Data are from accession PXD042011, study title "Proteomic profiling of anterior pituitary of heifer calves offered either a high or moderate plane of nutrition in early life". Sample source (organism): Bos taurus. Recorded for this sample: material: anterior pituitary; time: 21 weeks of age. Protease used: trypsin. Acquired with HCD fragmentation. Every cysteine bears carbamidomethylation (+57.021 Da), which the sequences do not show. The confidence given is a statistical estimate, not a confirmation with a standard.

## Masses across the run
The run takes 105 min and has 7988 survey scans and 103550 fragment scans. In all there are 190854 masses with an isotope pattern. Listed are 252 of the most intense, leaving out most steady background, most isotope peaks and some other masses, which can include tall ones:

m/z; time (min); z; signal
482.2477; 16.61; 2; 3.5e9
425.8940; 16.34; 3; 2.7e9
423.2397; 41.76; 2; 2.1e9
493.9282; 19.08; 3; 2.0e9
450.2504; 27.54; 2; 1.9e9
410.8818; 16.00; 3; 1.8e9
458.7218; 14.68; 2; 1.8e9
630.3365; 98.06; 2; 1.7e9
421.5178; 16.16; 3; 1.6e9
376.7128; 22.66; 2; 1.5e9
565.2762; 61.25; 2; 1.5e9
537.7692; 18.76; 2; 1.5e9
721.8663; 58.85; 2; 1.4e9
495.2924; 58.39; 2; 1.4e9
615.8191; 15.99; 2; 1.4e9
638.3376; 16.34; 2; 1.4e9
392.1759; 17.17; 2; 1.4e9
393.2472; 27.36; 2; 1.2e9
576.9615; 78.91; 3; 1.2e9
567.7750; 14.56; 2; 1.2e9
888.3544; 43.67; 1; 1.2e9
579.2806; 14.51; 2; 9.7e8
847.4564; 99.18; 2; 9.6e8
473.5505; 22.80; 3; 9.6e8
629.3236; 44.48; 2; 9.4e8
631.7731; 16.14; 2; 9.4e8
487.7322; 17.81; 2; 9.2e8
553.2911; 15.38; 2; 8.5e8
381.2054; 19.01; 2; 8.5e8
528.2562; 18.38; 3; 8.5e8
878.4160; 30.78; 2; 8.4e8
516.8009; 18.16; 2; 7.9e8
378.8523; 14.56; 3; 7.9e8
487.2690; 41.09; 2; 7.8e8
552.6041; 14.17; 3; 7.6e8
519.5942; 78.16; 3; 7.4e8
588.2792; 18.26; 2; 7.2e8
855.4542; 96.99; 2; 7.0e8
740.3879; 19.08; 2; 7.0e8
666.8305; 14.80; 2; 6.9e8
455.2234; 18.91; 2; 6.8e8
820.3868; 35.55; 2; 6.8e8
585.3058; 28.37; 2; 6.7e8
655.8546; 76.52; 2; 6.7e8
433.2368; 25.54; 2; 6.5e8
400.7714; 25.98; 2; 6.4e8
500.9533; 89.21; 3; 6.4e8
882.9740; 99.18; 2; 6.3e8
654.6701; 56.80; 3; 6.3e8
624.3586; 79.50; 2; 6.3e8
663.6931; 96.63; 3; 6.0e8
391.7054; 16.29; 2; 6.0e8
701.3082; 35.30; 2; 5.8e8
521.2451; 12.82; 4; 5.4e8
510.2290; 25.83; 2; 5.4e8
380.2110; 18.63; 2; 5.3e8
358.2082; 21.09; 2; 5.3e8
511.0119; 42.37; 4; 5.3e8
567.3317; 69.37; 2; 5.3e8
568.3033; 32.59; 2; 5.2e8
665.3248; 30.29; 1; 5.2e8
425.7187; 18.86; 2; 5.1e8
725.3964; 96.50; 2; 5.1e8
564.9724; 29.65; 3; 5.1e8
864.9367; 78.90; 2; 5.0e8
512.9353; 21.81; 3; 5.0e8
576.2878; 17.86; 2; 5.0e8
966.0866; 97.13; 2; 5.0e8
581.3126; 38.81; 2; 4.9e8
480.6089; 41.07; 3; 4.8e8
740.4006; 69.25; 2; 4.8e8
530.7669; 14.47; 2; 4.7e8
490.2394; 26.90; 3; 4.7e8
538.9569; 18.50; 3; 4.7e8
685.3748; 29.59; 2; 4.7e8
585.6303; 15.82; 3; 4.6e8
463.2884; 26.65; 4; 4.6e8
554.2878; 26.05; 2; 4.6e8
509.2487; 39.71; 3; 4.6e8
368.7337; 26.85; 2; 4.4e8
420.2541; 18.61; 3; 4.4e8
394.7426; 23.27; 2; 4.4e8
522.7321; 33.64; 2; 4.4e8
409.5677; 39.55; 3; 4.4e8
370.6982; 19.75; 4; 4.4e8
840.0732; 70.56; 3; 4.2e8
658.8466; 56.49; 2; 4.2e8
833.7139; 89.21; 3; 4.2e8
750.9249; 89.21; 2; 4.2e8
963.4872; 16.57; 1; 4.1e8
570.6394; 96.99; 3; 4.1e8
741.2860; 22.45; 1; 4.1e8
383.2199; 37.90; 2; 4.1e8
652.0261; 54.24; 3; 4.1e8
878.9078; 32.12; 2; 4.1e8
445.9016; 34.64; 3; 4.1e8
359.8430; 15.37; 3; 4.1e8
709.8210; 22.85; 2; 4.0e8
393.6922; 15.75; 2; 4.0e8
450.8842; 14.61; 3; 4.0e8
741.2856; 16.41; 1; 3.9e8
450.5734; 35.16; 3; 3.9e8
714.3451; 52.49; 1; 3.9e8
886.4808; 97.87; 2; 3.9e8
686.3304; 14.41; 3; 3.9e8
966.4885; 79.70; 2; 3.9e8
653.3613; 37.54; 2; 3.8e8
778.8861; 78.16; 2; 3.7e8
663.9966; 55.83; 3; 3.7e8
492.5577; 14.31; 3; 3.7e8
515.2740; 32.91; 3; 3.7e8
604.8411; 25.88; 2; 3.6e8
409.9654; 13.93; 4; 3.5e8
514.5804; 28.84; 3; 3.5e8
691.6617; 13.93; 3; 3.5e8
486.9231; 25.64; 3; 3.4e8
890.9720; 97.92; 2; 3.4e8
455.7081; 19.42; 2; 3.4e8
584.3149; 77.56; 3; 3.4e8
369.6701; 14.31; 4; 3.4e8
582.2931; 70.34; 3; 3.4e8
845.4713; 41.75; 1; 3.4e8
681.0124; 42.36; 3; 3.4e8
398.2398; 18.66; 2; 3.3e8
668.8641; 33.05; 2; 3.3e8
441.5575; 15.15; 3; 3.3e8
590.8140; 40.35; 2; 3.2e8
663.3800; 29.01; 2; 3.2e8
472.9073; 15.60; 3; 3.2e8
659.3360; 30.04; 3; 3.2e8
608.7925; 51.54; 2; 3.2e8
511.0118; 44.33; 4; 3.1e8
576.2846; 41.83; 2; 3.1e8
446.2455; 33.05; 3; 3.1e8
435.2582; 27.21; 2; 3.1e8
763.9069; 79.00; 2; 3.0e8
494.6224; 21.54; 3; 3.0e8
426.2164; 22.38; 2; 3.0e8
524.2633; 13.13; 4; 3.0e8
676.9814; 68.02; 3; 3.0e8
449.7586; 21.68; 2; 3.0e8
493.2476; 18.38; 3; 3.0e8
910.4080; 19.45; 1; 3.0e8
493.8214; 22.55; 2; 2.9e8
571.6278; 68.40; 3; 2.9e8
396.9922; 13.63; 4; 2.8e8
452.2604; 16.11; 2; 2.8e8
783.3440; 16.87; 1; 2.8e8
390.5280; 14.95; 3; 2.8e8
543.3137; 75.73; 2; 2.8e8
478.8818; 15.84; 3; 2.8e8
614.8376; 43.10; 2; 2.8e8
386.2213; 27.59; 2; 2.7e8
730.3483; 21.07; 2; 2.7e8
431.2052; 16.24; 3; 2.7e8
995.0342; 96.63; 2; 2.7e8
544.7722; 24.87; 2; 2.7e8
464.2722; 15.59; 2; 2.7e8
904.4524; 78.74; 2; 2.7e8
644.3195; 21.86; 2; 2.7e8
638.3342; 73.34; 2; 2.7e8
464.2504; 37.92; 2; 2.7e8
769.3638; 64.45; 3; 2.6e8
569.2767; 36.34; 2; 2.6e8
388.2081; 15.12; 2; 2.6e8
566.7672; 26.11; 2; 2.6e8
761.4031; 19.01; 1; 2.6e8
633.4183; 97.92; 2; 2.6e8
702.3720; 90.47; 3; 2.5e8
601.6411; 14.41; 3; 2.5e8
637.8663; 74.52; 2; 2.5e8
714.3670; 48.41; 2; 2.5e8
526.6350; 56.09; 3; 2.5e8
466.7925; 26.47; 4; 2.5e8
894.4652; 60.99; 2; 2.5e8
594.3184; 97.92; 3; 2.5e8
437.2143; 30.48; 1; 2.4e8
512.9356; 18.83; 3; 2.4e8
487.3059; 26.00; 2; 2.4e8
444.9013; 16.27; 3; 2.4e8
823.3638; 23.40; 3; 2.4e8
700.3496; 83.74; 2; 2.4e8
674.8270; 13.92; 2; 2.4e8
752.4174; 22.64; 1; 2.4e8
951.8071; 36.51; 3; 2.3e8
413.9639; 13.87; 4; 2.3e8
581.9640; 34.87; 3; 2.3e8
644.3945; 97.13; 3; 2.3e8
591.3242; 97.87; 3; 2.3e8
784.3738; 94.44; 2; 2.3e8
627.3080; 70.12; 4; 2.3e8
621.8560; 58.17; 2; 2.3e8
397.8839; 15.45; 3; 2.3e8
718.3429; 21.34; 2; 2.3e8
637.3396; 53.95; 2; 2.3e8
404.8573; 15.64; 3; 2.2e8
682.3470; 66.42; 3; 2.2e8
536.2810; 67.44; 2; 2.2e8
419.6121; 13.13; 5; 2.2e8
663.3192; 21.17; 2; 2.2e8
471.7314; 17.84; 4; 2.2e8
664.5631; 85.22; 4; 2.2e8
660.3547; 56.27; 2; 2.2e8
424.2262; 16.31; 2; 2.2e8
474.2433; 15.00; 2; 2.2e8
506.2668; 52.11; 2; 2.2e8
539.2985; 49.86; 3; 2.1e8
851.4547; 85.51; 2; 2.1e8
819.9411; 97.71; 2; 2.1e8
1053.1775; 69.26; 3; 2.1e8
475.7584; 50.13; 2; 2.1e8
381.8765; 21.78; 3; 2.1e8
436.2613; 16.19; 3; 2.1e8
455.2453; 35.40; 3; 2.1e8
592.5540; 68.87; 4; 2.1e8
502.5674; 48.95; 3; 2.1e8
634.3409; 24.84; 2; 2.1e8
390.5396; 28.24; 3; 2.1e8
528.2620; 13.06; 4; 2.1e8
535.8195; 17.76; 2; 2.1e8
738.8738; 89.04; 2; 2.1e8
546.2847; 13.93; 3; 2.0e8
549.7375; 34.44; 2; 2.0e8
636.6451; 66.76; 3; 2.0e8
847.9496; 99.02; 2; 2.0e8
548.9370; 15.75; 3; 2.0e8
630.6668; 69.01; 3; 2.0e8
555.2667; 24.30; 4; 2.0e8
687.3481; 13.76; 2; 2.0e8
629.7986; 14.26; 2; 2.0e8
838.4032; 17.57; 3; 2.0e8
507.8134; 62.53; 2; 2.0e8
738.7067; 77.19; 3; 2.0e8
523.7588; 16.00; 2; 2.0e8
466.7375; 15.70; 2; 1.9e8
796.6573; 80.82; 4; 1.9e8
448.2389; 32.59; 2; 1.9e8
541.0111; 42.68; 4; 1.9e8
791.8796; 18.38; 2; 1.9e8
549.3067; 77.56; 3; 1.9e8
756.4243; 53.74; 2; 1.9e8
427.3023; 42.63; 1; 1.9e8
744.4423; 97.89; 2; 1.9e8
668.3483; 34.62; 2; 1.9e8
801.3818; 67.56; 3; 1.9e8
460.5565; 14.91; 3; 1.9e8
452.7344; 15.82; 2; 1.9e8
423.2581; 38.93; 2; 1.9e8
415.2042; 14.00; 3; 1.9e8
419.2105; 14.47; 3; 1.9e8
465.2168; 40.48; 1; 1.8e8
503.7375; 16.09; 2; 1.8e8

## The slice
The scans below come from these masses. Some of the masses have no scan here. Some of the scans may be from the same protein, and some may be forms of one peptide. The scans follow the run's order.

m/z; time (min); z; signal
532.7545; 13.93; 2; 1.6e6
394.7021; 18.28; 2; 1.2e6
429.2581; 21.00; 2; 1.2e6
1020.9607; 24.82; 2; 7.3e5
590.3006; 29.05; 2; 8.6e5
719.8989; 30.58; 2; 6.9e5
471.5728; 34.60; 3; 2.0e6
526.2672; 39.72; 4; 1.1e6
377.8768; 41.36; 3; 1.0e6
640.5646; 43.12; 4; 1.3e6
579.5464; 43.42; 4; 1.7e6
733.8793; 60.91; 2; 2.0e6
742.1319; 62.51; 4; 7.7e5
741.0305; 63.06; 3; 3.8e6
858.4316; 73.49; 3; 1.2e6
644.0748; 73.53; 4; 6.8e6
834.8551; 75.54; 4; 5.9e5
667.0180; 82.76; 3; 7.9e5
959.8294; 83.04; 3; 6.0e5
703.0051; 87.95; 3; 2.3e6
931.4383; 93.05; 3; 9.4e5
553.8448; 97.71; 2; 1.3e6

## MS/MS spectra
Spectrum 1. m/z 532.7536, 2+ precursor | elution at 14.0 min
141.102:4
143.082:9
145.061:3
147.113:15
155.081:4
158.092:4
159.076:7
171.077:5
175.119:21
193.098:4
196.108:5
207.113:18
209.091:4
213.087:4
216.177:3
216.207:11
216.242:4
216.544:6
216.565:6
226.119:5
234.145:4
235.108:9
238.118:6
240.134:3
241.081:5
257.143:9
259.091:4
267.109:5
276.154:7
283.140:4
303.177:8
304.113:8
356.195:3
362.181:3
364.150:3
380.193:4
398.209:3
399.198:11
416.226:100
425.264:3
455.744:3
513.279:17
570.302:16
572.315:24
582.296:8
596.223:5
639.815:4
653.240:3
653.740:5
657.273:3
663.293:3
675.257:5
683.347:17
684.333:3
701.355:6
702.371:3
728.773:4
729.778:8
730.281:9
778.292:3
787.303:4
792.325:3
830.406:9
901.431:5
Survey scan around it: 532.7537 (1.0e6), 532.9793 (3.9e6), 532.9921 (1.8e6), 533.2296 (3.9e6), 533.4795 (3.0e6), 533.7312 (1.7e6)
Suggested sequence: YAEEPAQTR
Certainty: almost certain
Source protein: a variant or close relative of Paternally-expressed gene 3 protein (PEG3, Q6H236)
Peaks accounted for: 175.119 [y1], 572.315 [y5], 701.355 [y6], 830.406 [y7], 901.431 [y8], 235.108 [b2], 364.150 [b3], 158.092 [y1-NH3], 683.347 [y6-H2O], 684.333 [y6-NH3], 207.113 [a2]

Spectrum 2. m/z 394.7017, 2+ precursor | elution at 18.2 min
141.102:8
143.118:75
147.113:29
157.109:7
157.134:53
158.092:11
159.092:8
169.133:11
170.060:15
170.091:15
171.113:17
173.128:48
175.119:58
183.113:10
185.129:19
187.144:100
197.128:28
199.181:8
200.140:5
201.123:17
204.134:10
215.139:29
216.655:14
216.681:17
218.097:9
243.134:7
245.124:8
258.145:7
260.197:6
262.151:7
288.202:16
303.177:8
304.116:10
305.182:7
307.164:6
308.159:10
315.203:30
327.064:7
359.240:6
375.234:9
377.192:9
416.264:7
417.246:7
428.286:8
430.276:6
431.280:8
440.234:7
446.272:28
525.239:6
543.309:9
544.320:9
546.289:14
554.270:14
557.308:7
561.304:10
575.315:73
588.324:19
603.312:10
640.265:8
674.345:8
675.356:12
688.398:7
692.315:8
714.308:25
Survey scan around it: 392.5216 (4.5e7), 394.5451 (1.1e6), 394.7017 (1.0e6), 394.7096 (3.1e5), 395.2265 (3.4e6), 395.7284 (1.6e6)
Suggested sequence: no peptide assigned

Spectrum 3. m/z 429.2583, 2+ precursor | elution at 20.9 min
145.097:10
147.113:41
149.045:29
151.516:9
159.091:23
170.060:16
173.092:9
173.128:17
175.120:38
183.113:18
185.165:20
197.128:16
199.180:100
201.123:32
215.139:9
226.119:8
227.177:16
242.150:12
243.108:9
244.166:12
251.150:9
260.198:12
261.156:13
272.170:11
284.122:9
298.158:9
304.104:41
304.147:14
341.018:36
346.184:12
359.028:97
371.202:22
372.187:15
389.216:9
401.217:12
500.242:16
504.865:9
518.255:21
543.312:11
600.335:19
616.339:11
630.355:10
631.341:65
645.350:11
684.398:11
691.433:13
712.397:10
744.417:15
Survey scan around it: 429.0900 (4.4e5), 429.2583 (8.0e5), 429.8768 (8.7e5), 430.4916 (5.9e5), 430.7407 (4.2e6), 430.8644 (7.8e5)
Suggested sequence: LLIEQNK
Certainty: almost certain
Source protein: Procollagen-lysine,2-oxoglutarate 5-dioxygenase 1 (PLOD1, O77588)
Peaks accounted for: 147.113 [y1], 261.156 [y2], 389.216 [y3], 518.255 [y4], 631.341 [y5], 744.417 [y6], 227.177 [b2], 371.202 [y3-H2O], 372.187 [y3-NH3], 500.242 [y4-H2O], 199.180 [a2]

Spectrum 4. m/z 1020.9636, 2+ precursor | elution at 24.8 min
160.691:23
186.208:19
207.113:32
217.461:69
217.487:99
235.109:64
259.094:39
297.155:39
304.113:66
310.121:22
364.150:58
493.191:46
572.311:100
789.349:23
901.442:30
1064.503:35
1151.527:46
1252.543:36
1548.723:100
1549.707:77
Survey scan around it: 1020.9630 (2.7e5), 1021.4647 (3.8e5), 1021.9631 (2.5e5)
Compared with scan 1, the neutral mass is about 976.42 Da heavier. Shared peaks include that scan's b2, b3, y5 and y8. Moved by the same mass: scan 1's y1 to 1151.527 (y10 here).
Suggested sequence: YAEEPAQTSYAEEPAQTR
Certainty: highly likely
Source protein: a variant or close relative of Paternally-expressed gene 3 protein (PEG3, Q6H236)
Peaks accounted for: 572.311 [y5], 901.442 [y8], 1064.503 [y9], 1151.527 [y10], 1548.723 [y14], 235.109 [b2], 364.150 [b3], 493.191 [b4], 789.349 [b7], 207.113 [a2], 259.094 [int EE], 297.155 [int PAQ]

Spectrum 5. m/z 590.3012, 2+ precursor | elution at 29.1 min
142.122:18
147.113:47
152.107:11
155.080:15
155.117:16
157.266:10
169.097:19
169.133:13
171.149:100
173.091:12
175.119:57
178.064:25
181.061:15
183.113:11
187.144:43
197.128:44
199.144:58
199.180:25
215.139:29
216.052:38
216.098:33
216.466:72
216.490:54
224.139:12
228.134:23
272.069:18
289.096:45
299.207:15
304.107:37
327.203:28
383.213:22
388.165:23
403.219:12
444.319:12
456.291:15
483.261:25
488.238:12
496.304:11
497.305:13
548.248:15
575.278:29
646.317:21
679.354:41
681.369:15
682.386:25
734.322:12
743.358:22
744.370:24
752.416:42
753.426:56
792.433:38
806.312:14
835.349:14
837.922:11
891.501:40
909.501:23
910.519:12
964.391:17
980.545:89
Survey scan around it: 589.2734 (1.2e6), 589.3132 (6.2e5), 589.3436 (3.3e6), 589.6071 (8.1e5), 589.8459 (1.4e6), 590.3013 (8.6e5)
Suggested sequence: CQVIYNGGIR
Certainty: highly likely
Source protein: Arsenite methyltransferase (AS3MT, Q58DQ0)
Peaks accounted for: 175.119 [y1], 679.354 [y6], 792.433 [y7], 891.501 [y8], 289.096 [b2], 388.165 [b3], 272.069 [b2-NH3]

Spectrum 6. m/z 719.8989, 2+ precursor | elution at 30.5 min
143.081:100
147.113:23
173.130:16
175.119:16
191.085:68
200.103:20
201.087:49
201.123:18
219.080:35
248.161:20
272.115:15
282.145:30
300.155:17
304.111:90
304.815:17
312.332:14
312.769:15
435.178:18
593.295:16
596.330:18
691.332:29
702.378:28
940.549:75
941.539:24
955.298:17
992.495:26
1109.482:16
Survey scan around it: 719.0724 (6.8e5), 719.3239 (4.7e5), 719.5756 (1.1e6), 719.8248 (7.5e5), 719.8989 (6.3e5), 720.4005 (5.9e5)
Suggested sequence: EAVAQPGLTVQPTK
Certainty: highly likely
Source protein: Tetratricopeptide repeat, ankyrin repeat and coiled-coil containing 1 (TANC1, G3X6E6)
Peaks accounted for: 147.113 [y1], 248.161 [y2], 940.549 [y9], 201.087 [b2], 300.155 [b3], 282.145 [b3-H2O]

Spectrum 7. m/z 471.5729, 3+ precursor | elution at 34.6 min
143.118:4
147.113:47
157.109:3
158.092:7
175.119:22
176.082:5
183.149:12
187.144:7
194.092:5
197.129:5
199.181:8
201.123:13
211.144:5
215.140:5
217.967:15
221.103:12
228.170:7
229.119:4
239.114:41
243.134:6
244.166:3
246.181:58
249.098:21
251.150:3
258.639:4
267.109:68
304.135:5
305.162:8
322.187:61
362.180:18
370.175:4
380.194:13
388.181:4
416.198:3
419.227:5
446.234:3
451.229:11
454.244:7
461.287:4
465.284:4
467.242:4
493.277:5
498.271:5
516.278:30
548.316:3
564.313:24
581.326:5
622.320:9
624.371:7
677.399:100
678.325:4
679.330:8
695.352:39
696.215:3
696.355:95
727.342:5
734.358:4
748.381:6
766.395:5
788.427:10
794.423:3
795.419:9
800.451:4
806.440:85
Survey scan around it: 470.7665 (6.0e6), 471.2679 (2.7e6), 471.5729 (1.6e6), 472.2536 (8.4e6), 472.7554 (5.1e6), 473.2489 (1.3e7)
Suggested sequence: PLLHSMSMPGSQK
Certainty: more likely than not
Source protein: Paternally-expressed gene 3 protein (PEG3, Q6H236), if the peptide is right
Peaks accounted for: 147.113 [y1], 419.227 [y4], 516.278 [y5], 258.639 [y5^2+], 734.358 [y7], 211.144 [b2], 461.287 [b4], 548.316 [b5], 766.395 [b7], 498.271 [y5-H2O], 748.381 [b7-H2O], 183.149 [a2]

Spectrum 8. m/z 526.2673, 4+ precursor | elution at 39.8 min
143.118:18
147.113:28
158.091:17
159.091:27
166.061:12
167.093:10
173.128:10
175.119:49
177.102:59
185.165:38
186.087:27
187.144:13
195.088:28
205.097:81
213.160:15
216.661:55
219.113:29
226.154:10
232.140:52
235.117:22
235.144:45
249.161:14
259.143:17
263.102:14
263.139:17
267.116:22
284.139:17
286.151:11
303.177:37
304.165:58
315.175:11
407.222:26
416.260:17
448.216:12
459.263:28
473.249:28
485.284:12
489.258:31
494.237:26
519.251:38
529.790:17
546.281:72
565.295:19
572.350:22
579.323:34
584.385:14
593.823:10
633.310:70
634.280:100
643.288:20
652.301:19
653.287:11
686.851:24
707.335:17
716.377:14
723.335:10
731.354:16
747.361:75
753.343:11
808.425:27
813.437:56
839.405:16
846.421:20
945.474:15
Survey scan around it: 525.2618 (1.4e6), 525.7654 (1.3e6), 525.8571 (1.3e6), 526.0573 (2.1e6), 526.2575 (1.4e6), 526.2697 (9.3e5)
Suggested sequence: ASRPAPLDHLAGEGPSGWQR
Certainty: almost certain
Source protein: Paternally-expressed gene 3 protein (PEG3, Q6H236)
Peaks accounted for: 175.119 [y1], 303.177 [y2], 489.258 [y3], 546.281 [y4], 633.310 [y5], 315.175 [b3], 158.091 [b3^2+], 808.425 [b8], 945.474 [b9], 473.249 [b9^2+], 529.790 [b10^2+], 593.823 [b12^2+], 686.851 [b14^2+], 286.151 [y2-NH3], 159.091 [Imm-W]
Another precursor seems to contribute: GFVLDATDGR (2+), giving 205.097 [b2], 232.140 [y2], 304.165 [b3], 448.216 [y4], 519.251 [y5], 634.280 [y6], 747.361 [y7]

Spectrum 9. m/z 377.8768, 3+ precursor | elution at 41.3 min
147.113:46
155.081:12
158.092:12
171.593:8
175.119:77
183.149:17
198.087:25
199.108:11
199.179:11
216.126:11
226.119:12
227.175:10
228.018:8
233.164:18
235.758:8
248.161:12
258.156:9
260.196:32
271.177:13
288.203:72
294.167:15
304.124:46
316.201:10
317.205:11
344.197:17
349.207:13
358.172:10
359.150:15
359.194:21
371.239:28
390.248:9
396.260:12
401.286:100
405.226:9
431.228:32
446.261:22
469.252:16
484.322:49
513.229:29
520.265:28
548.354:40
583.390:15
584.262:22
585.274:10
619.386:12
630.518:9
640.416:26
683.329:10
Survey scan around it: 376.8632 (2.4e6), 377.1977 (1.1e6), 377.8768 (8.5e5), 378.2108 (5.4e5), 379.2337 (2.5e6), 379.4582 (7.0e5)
Suggested sequence: DKDPGAFLIR
Certainty: almost certain
Source protein: Tensin 2 (TNS2, A0AAA9RZF9)
Peaks accounted for: 175.119 [y1], 288.203 [y2], 401.286 [y3], 548.354 [y4], 619.386 [y5], 359.150 [b3], 513.229 [b5], 584.262 [b6], 158.092 [y1-NH3], 271.177 [y2-NH3], 226.119 [b2-H2O]

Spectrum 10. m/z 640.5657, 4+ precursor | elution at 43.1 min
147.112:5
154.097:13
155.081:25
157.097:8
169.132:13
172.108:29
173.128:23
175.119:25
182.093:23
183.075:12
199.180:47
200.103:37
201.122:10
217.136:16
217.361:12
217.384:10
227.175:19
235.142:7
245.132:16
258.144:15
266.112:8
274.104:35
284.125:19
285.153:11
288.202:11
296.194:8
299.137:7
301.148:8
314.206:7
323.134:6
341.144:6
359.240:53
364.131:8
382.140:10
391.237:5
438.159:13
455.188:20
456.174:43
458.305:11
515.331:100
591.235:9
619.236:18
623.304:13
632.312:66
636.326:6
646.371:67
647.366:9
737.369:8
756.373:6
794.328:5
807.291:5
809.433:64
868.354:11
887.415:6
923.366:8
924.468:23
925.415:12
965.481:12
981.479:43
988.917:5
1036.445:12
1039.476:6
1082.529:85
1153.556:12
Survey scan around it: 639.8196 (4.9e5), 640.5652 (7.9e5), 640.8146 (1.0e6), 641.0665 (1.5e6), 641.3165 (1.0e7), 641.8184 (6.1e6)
Suggested sequence: LLSLGVQLAEDDGHSHMTQGHSAR
Certainty: highly likely
Source protein: Paternally-expressed gene 3 protein (PEG3, Q6H236)
Peaks accounted for: 175.119 [y1], 756.373 [y7], 887.415 [y8], 868.354 [y16^2+], 227.175 [b2], 314.206 [b3], 296.194 [b3-H2O], 199.180 [a2]
Another precursor seems to contribute: QATGDYMGVALR (2+), giving 200.103 [b2], 288.202 [y2], 301.148 [b3], 359.240 [y3], 458.305 [y4], 515.331 [y5], 646.371 [y6], 809.433 [y7], 981.479 [y9], 1082.529 [y10]

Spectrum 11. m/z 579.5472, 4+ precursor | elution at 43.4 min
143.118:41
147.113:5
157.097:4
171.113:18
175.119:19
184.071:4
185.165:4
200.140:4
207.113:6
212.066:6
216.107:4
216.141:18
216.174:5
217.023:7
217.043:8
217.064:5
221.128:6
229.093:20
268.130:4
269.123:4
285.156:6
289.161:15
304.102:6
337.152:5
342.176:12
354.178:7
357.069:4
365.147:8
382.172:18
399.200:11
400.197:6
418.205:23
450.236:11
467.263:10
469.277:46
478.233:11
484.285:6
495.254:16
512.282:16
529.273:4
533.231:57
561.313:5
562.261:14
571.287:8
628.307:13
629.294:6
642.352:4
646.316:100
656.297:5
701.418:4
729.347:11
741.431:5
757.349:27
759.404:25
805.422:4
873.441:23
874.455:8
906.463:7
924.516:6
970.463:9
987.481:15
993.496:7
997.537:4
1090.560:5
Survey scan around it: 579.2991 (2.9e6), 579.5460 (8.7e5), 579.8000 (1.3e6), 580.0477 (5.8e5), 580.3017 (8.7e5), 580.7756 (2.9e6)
Suggested sequence: GLREDGEPSTYLSGLRDPPQK
Certainty: highly likely
Source protein: Paternally-expressed gene 3 protein (PEG3, Q6H236)
Peaks accounted for: 147.113 [y1], 469.277 [y4], 997.537 [y9], 171.113 [b2], 571.287 [b5], 628.307 [b6], 757.349 [b7], 143.118 [a2]

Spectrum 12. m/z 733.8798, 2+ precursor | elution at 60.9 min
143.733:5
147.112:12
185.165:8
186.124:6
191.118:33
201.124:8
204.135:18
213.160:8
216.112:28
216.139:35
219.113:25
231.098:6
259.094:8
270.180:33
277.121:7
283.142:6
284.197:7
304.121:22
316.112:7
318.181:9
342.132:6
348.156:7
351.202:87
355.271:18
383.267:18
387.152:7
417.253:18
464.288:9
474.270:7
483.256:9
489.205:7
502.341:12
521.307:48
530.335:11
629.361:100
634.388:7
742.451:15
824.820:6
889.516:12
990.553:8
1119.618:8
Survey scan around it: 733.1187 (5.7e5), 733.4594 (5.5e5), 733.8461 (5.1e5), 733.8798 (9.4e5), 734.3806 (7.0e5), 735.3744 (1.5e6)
Suggested sequence: AFEETFIPGQSLK
Certainty: almost certain
Source protein: Paternally-expressed gene 3 protein (PEG3, Q6H236)
Peaks accounted for: 147.112 [y1], 629.361 [y6], 742.451 [y7], 889.516 [y8], 990.553 [y9], 1119.618 [y10], 219.113 [b2], 348.156 [b3], 191.118 [a2], 283.142 [int PGQ], 483.256 [int PGQSL]

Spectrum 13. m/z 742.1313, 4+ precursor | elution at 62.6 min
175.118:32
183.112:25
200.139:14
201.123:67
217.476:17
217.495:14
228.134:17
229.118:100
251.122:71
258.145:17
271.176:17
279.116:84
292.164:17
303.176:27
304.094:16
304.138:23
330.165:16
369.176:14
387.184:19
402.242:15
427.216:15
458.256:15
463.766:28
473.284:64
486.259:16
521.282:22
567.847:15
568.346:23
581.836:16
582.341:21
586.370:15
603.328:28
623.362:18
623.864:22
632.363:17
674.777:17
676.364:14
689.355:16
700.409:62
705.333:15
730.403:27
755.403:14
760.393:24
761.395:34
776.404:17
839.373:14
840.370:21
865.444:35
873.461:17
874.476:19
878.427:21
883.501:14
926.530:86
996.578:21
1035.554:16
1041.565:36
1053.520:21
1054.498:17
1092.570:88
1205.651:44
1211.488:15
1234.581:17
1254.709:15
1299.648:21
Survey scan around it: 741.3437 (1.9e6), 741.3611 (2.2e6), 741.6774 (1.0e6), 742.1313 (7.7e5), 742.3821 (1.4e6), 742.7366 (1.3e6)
Suggested sequence: YKPDEQPSLVPHHDASTFTINIALNR isolated at M+2
Certainty: highly likely
Source protein: Procollagen-lysine,2-oxoglutarate 5-dioxygenase 1 (PLOD1, O77588)
Peaks accounted for: 175.118 [y1], 402.242 [y3], 473.284 [y4], 586.370 [y5], 700.409 [y6], 581.836 [y10^2+], 292.164 [b2], 582.341 [y10^2+ M+1]

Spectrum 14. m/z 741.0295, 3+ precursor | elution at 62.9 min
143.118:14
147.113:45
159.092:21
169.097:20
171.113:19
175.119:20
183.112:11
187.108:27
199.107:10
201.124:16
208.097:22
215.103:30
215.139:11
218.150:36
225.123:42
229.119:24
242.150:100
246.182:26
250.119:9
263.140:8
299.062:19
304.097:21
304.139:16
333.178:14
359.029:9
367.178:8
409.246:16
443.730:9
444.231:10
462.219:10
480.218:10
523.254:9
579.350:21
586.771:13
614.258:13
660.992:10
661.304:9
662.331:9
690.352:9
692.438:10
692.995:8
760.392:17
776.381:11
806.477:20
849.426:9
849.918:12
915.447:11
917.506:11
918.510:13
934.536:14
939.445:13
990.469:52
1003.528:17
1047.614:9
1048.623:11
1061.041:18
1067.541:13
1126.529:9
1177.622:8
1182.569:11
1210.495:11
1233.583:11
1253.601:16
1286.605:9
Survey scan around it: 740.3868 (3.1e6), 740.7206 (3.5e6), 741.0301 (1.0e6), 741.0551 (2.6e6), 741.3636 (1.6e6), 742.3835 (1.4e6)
Suggested sequence: LQPTWNDLADKYNSLEDAK
Certainty: almost certain
Source protein: Thioredoxin domain-containing protein 5 (TXNDC5, A0A3Q1LUG9)
Peaks accounted for: 147.113 [y1], 218.150 [y2], 333.178 [y3], 462.219 [y4], 662.331 [y6], 776.381 [y7], 939.445 [y8], 1067.541 [y9], 1182.569 [y10], 1253.601 [y11], 990.469 [y17^2+], 242.150 [b2], 201.124 [y2-NH3], 225.123 [b2-NH3], 614.258 [int PTWND], 159.092 [Imm-W]

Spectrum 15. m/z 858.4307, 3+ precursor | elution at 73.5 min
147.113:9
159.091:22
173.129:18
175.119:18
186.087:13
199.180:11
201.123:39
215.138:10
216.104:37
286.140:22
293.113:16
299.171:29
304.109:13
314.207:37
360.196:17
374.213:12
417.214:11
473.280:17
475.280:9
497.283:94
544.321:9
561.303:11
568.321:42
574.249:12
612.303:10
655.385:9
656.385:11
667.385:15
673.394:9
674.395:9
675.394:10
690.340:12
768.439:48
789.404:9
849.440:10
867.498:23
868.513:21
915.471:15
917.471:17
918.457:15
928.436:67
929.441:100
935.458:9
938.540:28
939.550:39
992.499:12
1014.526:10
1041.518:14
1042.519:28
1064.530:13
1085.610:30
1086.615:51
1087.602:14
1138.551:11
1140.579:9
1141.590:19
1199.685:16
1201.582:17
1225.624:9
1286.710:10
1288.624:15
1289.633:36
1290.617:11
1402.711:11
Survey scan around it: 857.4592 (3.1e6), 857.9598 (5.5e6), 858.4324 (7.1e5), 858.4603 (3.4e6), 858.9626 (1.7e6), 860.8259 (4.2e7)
Suggested sequence: QGLYELSAGNFELHVAQGDHFIK
Certainty: highly likely
Source protein: Thioredoxin domain-containing protein 5 (TXNDC5, A0A3Q1LUG9)
Peaks accounted for: 147.113 [y1], 544.321 [y4], 915.471 [y8], 1014.526 [y9], 935.458 [y17^2+], 186.087 [b2], 299.171 [b3], 574.249 [b5-NH3]
Another precursor seems to contribute: SSGPTSLFAVTVAPPGAR (2+), giving 175.119 [y1], 497.283 [y5], 568.321 [y6], 667.385 [y7], 768.439 [y8], 867.498 [y9], 938.540 [y10], 1085.610 [y11]

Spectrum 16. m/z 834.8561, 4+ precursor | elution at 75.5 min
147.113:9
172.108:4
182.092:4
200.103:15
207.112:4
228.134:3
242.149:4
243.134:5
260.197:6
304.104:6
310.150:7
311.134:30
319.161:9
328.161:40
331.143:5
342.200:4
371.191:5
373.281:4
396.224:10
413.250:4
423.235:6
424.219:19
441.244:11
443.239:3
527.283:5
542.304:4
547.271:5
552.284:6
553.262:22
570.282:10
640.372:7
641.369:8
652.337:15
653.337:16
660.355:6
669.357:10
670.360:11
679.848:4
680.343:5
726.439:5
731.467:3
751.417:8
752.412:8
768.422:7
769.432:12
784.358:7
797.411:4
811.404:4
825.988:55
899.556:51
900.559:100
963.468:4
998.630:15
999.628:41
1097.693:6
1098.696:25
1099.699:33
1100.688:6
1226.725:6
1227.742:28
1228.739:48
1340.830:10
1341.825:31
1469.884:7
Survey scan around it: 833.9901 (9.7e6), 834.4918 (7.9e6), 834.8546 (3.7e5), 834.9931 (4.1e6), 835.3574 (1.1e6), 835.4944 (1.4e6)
Suggested sequence: no confident match
Some peaks fit a peptide that may have been co-isolated: QAQIEVVPSASALIIK (2+), giving 147.113 [y1], 200.103 [b2], 260.197 [y2], 328.161 [b3], 373.281 [y3], 441.244 [b4], 669.357 [b6], 768.422 [b7], 899.556 [y9], 998.630 [y10], 1097.693 [y11]

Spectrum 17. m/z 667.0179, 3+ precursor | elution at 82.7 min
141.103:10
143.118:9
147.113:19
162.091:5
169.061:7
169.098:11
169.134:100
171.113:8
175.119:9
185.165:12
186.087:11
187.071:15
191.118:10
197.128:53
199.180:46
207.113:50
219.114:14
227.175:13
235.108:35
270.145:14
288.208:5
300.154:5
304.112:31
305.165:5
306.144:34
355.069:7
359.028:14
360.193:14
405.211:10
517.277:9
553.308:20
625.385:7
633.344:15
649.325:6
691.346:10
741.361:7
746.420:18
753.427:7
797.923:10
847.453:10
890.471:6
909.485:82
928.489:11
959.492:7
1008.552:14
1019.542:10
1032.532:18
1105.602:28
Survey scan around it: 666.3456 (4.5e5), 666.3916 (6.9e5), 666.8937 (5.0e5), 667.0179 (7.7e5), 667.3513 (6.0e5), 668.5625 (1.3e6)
Suggested sequence: SFAVISEFVEHQIVHTR
Certainty: almost certain
Source protein: Paternally-expressed gene 3 protein (PEG3, Q6H236)
Peaks accounted for: 175.119 [y1], 207.113 [y3^2+], 625.385 [y5], 753.427 [y6], 1019.542 [y8], 633.344 [y10^2+], 797.923 [y13^2+], 847.453 [y14^2+], 235.108 [b2], 306.144 [b3], 405.211 [b4]

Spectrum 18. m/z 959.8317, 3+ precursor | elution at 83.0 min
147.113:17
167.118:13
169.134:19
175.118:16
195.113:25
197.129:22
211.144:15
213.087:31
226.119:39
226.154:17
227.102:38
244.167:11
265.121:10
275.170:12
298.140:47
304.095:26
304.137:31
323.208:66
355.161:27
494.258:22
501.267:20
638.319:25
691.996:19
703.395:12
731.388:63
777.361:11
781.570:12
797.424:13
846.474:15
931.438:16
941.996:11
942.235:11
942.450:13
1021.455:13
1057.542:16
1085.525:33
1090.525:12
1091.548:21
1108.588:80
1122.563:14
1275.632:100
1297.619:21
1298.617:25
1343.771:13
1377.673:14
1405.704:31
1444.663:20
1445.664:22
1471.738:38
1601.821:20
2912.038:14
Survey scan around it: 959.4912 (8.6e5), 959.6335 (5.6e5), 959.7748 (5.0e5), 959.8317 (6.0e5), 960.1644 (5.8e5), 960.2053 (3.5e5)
Suggested sequence: IPSKDPLEEVPEAPVPSNMSTAADLLR isolated at M+1
Certainty: highly likely
Source protein: Tensin 2 (TNS2, A0AAA9RZF9)
Peaks accounted for: 175.118 [y1], 846.474 [y8], 1091.548 [y10], 1275.632 [y12], 638.319 [y12^2+], 1471.738 [y14], 211.144 [b2], 1108.588 [b10], 1405.704 [b13], 1601.821 [b15], 298.140 [int PEA], 494.258 [int PEAPV]

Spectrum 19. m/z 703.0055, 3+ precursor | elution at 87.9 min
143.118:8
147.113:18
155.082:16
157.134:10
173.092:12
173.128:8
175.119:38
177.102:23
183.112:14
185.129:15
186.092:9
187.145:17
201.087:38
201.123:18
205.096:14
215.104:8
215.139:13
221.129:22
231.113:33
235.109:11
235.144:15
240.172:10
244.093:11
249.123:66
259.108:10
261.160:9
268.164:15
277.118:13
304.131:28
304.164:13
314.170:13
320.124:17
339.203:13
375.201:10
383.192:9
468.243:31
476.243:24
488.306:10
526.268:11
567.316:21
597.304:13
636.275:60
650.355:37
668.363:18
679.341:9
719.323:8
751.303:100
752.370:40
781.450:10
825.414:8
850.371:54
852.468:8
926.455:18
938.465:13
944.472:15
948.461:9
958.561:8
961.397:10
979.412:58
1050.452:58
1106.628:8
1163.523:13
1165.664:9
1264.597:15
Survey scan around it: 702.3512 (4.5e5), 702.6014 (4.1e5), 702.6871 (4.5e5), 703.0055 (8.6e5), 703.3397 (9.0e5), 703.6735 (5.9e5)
Suggested sequence: EFPGLAEVTIAEVDCTAER
Certainty: almost certain
Source protein: Thioredoxin domain-containing protein 5 (TXNDC5, A0A3Q1LUG9)
Peaks accounted for: 175.119 [y1], 304.164 [y2], 375.201 [y3], 476.243 [y4], 636.275 [y5], 751.303 [y6], 850.371 [y7], 979.412 [y8], 1050.452 [y9], 1163.523 [y10], 1264.597 [y11], 277.118 [b2], 944.472 [b9], 961.397 [y8-H2O], 259.108 [b2-H2O], 526.268 [b5-H2O], 597.304 [b6-H2O], 825.414 [b8-H2O], 926.455 [b9-H2O], 249.123 [a2], 155.082 [int PG], 157.134 [int LA-CO], 173.092 [int TA], 173.128 [int VT-CO], 183.112 [int VT-H2O], 185.129 [int LA], 187.145 [int TI-CO], 201.087 [int AE], 201.123 [int VT], 215.104 [int VD], 215.139 [int TI], 268.164 [int PGL], 314.170 [int LAE], 339.203 [int PGLA], 468.243 [int PGLAE], 567.316 [int PGLAEV]

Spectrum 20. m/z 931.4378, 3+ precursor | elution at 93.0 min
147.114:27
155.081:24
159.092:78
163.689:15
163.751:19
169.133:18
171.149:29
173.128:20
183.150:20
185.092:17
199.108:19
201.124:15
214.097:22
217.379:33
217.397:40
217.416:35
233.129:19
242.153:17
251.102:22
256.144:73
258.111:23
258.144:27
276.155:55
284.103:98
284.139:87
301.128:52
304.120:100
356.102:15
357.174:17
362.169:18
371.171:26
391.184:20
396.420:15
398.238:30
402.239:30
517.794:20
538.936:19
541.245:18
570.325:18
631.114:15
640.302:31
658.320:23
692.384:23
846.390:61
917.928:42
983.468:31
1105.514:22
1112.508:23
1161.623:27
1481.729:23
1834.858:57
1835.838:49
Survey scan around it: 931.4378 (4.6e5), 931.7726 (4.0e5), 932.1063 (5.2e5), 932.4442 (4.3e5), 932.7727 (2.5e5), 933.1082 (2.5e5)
Suggested sequence: WNPWSTSVPYTTFIEHPMAGVDEK
Certainty: highly likely
Source protein: Tumor protein p63-regulated gene 1-like protein (TPRG1L, Q32LJ4)
Peaks accounted for: 147.114 [y1], 276.155 [y2], 391.184 [y3], 846.390 [y8], 983.468 [y9], 1112.508 [y10], 1834.858 [y16], 917.928 [y16^2+], 301.128 [b2], 258.144 [y2-H2O], 284.103 [b2-NH3], 362.169 [int PYT], 371.171 [int PWS], 658.320 [int PWSTSV], 159.092 [Imm-W]

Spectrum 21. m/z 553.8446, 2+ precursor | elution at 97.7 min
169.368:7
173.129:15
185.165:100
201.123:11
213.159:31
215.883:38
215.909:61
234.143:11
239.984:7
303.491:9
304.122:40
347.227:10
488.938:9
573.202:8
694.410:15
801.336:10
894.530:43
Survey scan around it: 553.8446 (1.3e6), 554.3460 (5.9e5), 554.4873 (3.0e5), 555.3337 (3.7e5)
Suggested sequence: IVSLFSLLSK
Certainty: highly likely
Source protein: Dymeclin (DYM, A0AAA9SU98)
Peaks accounted for: 234.143 [y2], 347.227 [y3], 694.410 [y6], 894.530 [y8], 213.159 [b2], 185.165 [a2], 173.129 [int SL-CO], 201.123 [int SL]

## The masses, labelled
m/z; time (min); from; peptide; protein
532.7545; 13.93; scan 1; YAEEPAQTR; a variant or close relative of PEG3
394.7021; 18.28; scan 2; not assigned; -
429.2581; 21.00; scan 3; LLIEQNK; PLOD1
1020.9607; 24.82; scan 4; YAEEPAQTSYAEEPAQTR; a variant or close relative of PEG3
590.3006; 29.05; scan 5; CQVIYNGGIR; AS3MT
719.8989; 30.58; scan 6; EAVAQPGLTVQPTK; TANC1
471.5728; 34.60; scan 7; PLLHSMSMPGSQK (uncertain); PEG3, if the peptide is right
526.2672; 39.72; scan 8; ASRPAPLDHLAGEGPSGWQR; PEG3
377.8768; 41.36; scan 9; DKDPGAFLIR; TNS2
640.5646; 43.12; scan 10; LLSLGVQLAEDDGHSHMTQGHSAR; PEG3
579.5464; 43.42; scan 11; GLREDGEPSTYLSGLRDPPQK; PEG3
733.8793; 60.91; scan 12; AFEETFIPGQSLK; PEG3
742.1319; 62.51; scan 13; YKPDEQPSLVPHHDASTFTINIALNR isolated at M+2; PLOD1
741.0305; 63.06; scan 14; LQPTWNDLADKYNSLEDAK; TXNDC5
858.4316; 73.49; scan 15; QGLYELSAGNFELHVAQGDHFIK; TXNDC5
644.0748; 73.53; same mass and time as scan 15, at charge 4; QGLYELSAGNFELHVAQGDHFIK; TXNDC5
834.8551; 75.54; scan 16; not assigned; -
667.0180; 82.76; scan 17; SFAVISEFVEHQIVHTR; PEG3
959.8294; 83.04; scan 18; IPSKDPLEEVPEAPVPSNMSTAADLLR isolated at M+1; TNS2
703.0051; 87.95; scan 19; EFPGLAEVTIAEVDCTAER; TXNDC5
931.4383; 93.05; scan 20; WNPWSTSVPYTTFIEHPMAGVDEK; TPRG1L
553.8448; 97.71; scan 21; IVSLFSLLSK; DYM

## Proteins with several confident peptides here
- Scans 1, 4, 8, 10, 11, 12 and 17: 7 peptides of Paternally-expressed gene 3 protein (PEG3, Q6H236) or of its close relatives. Scan 7 may belong here too.
- Scans 3 and 13: 2 peptides of Procollagen-lysine,2-oxoglutarate 5-dioxygenase 1 (PLOD1, O77588). These scans cover residues 394-400 and 644-669 of its 726 residues.
- Scans 9 and 18: 2 peptides of Tensin 2 (TNS2, A0AAA9RZF9). These scans cover residues 1239-1248 and 1328-1354 of its 1492 residues.
- Scans 14, 15 and 19: 3 peptides of Thioredoxin domain-containing protein 5 (TXNDC5, A0A3Q1LUG9). These scans cover residues 100-118, 194-216 and 372-390 of its 437 residues.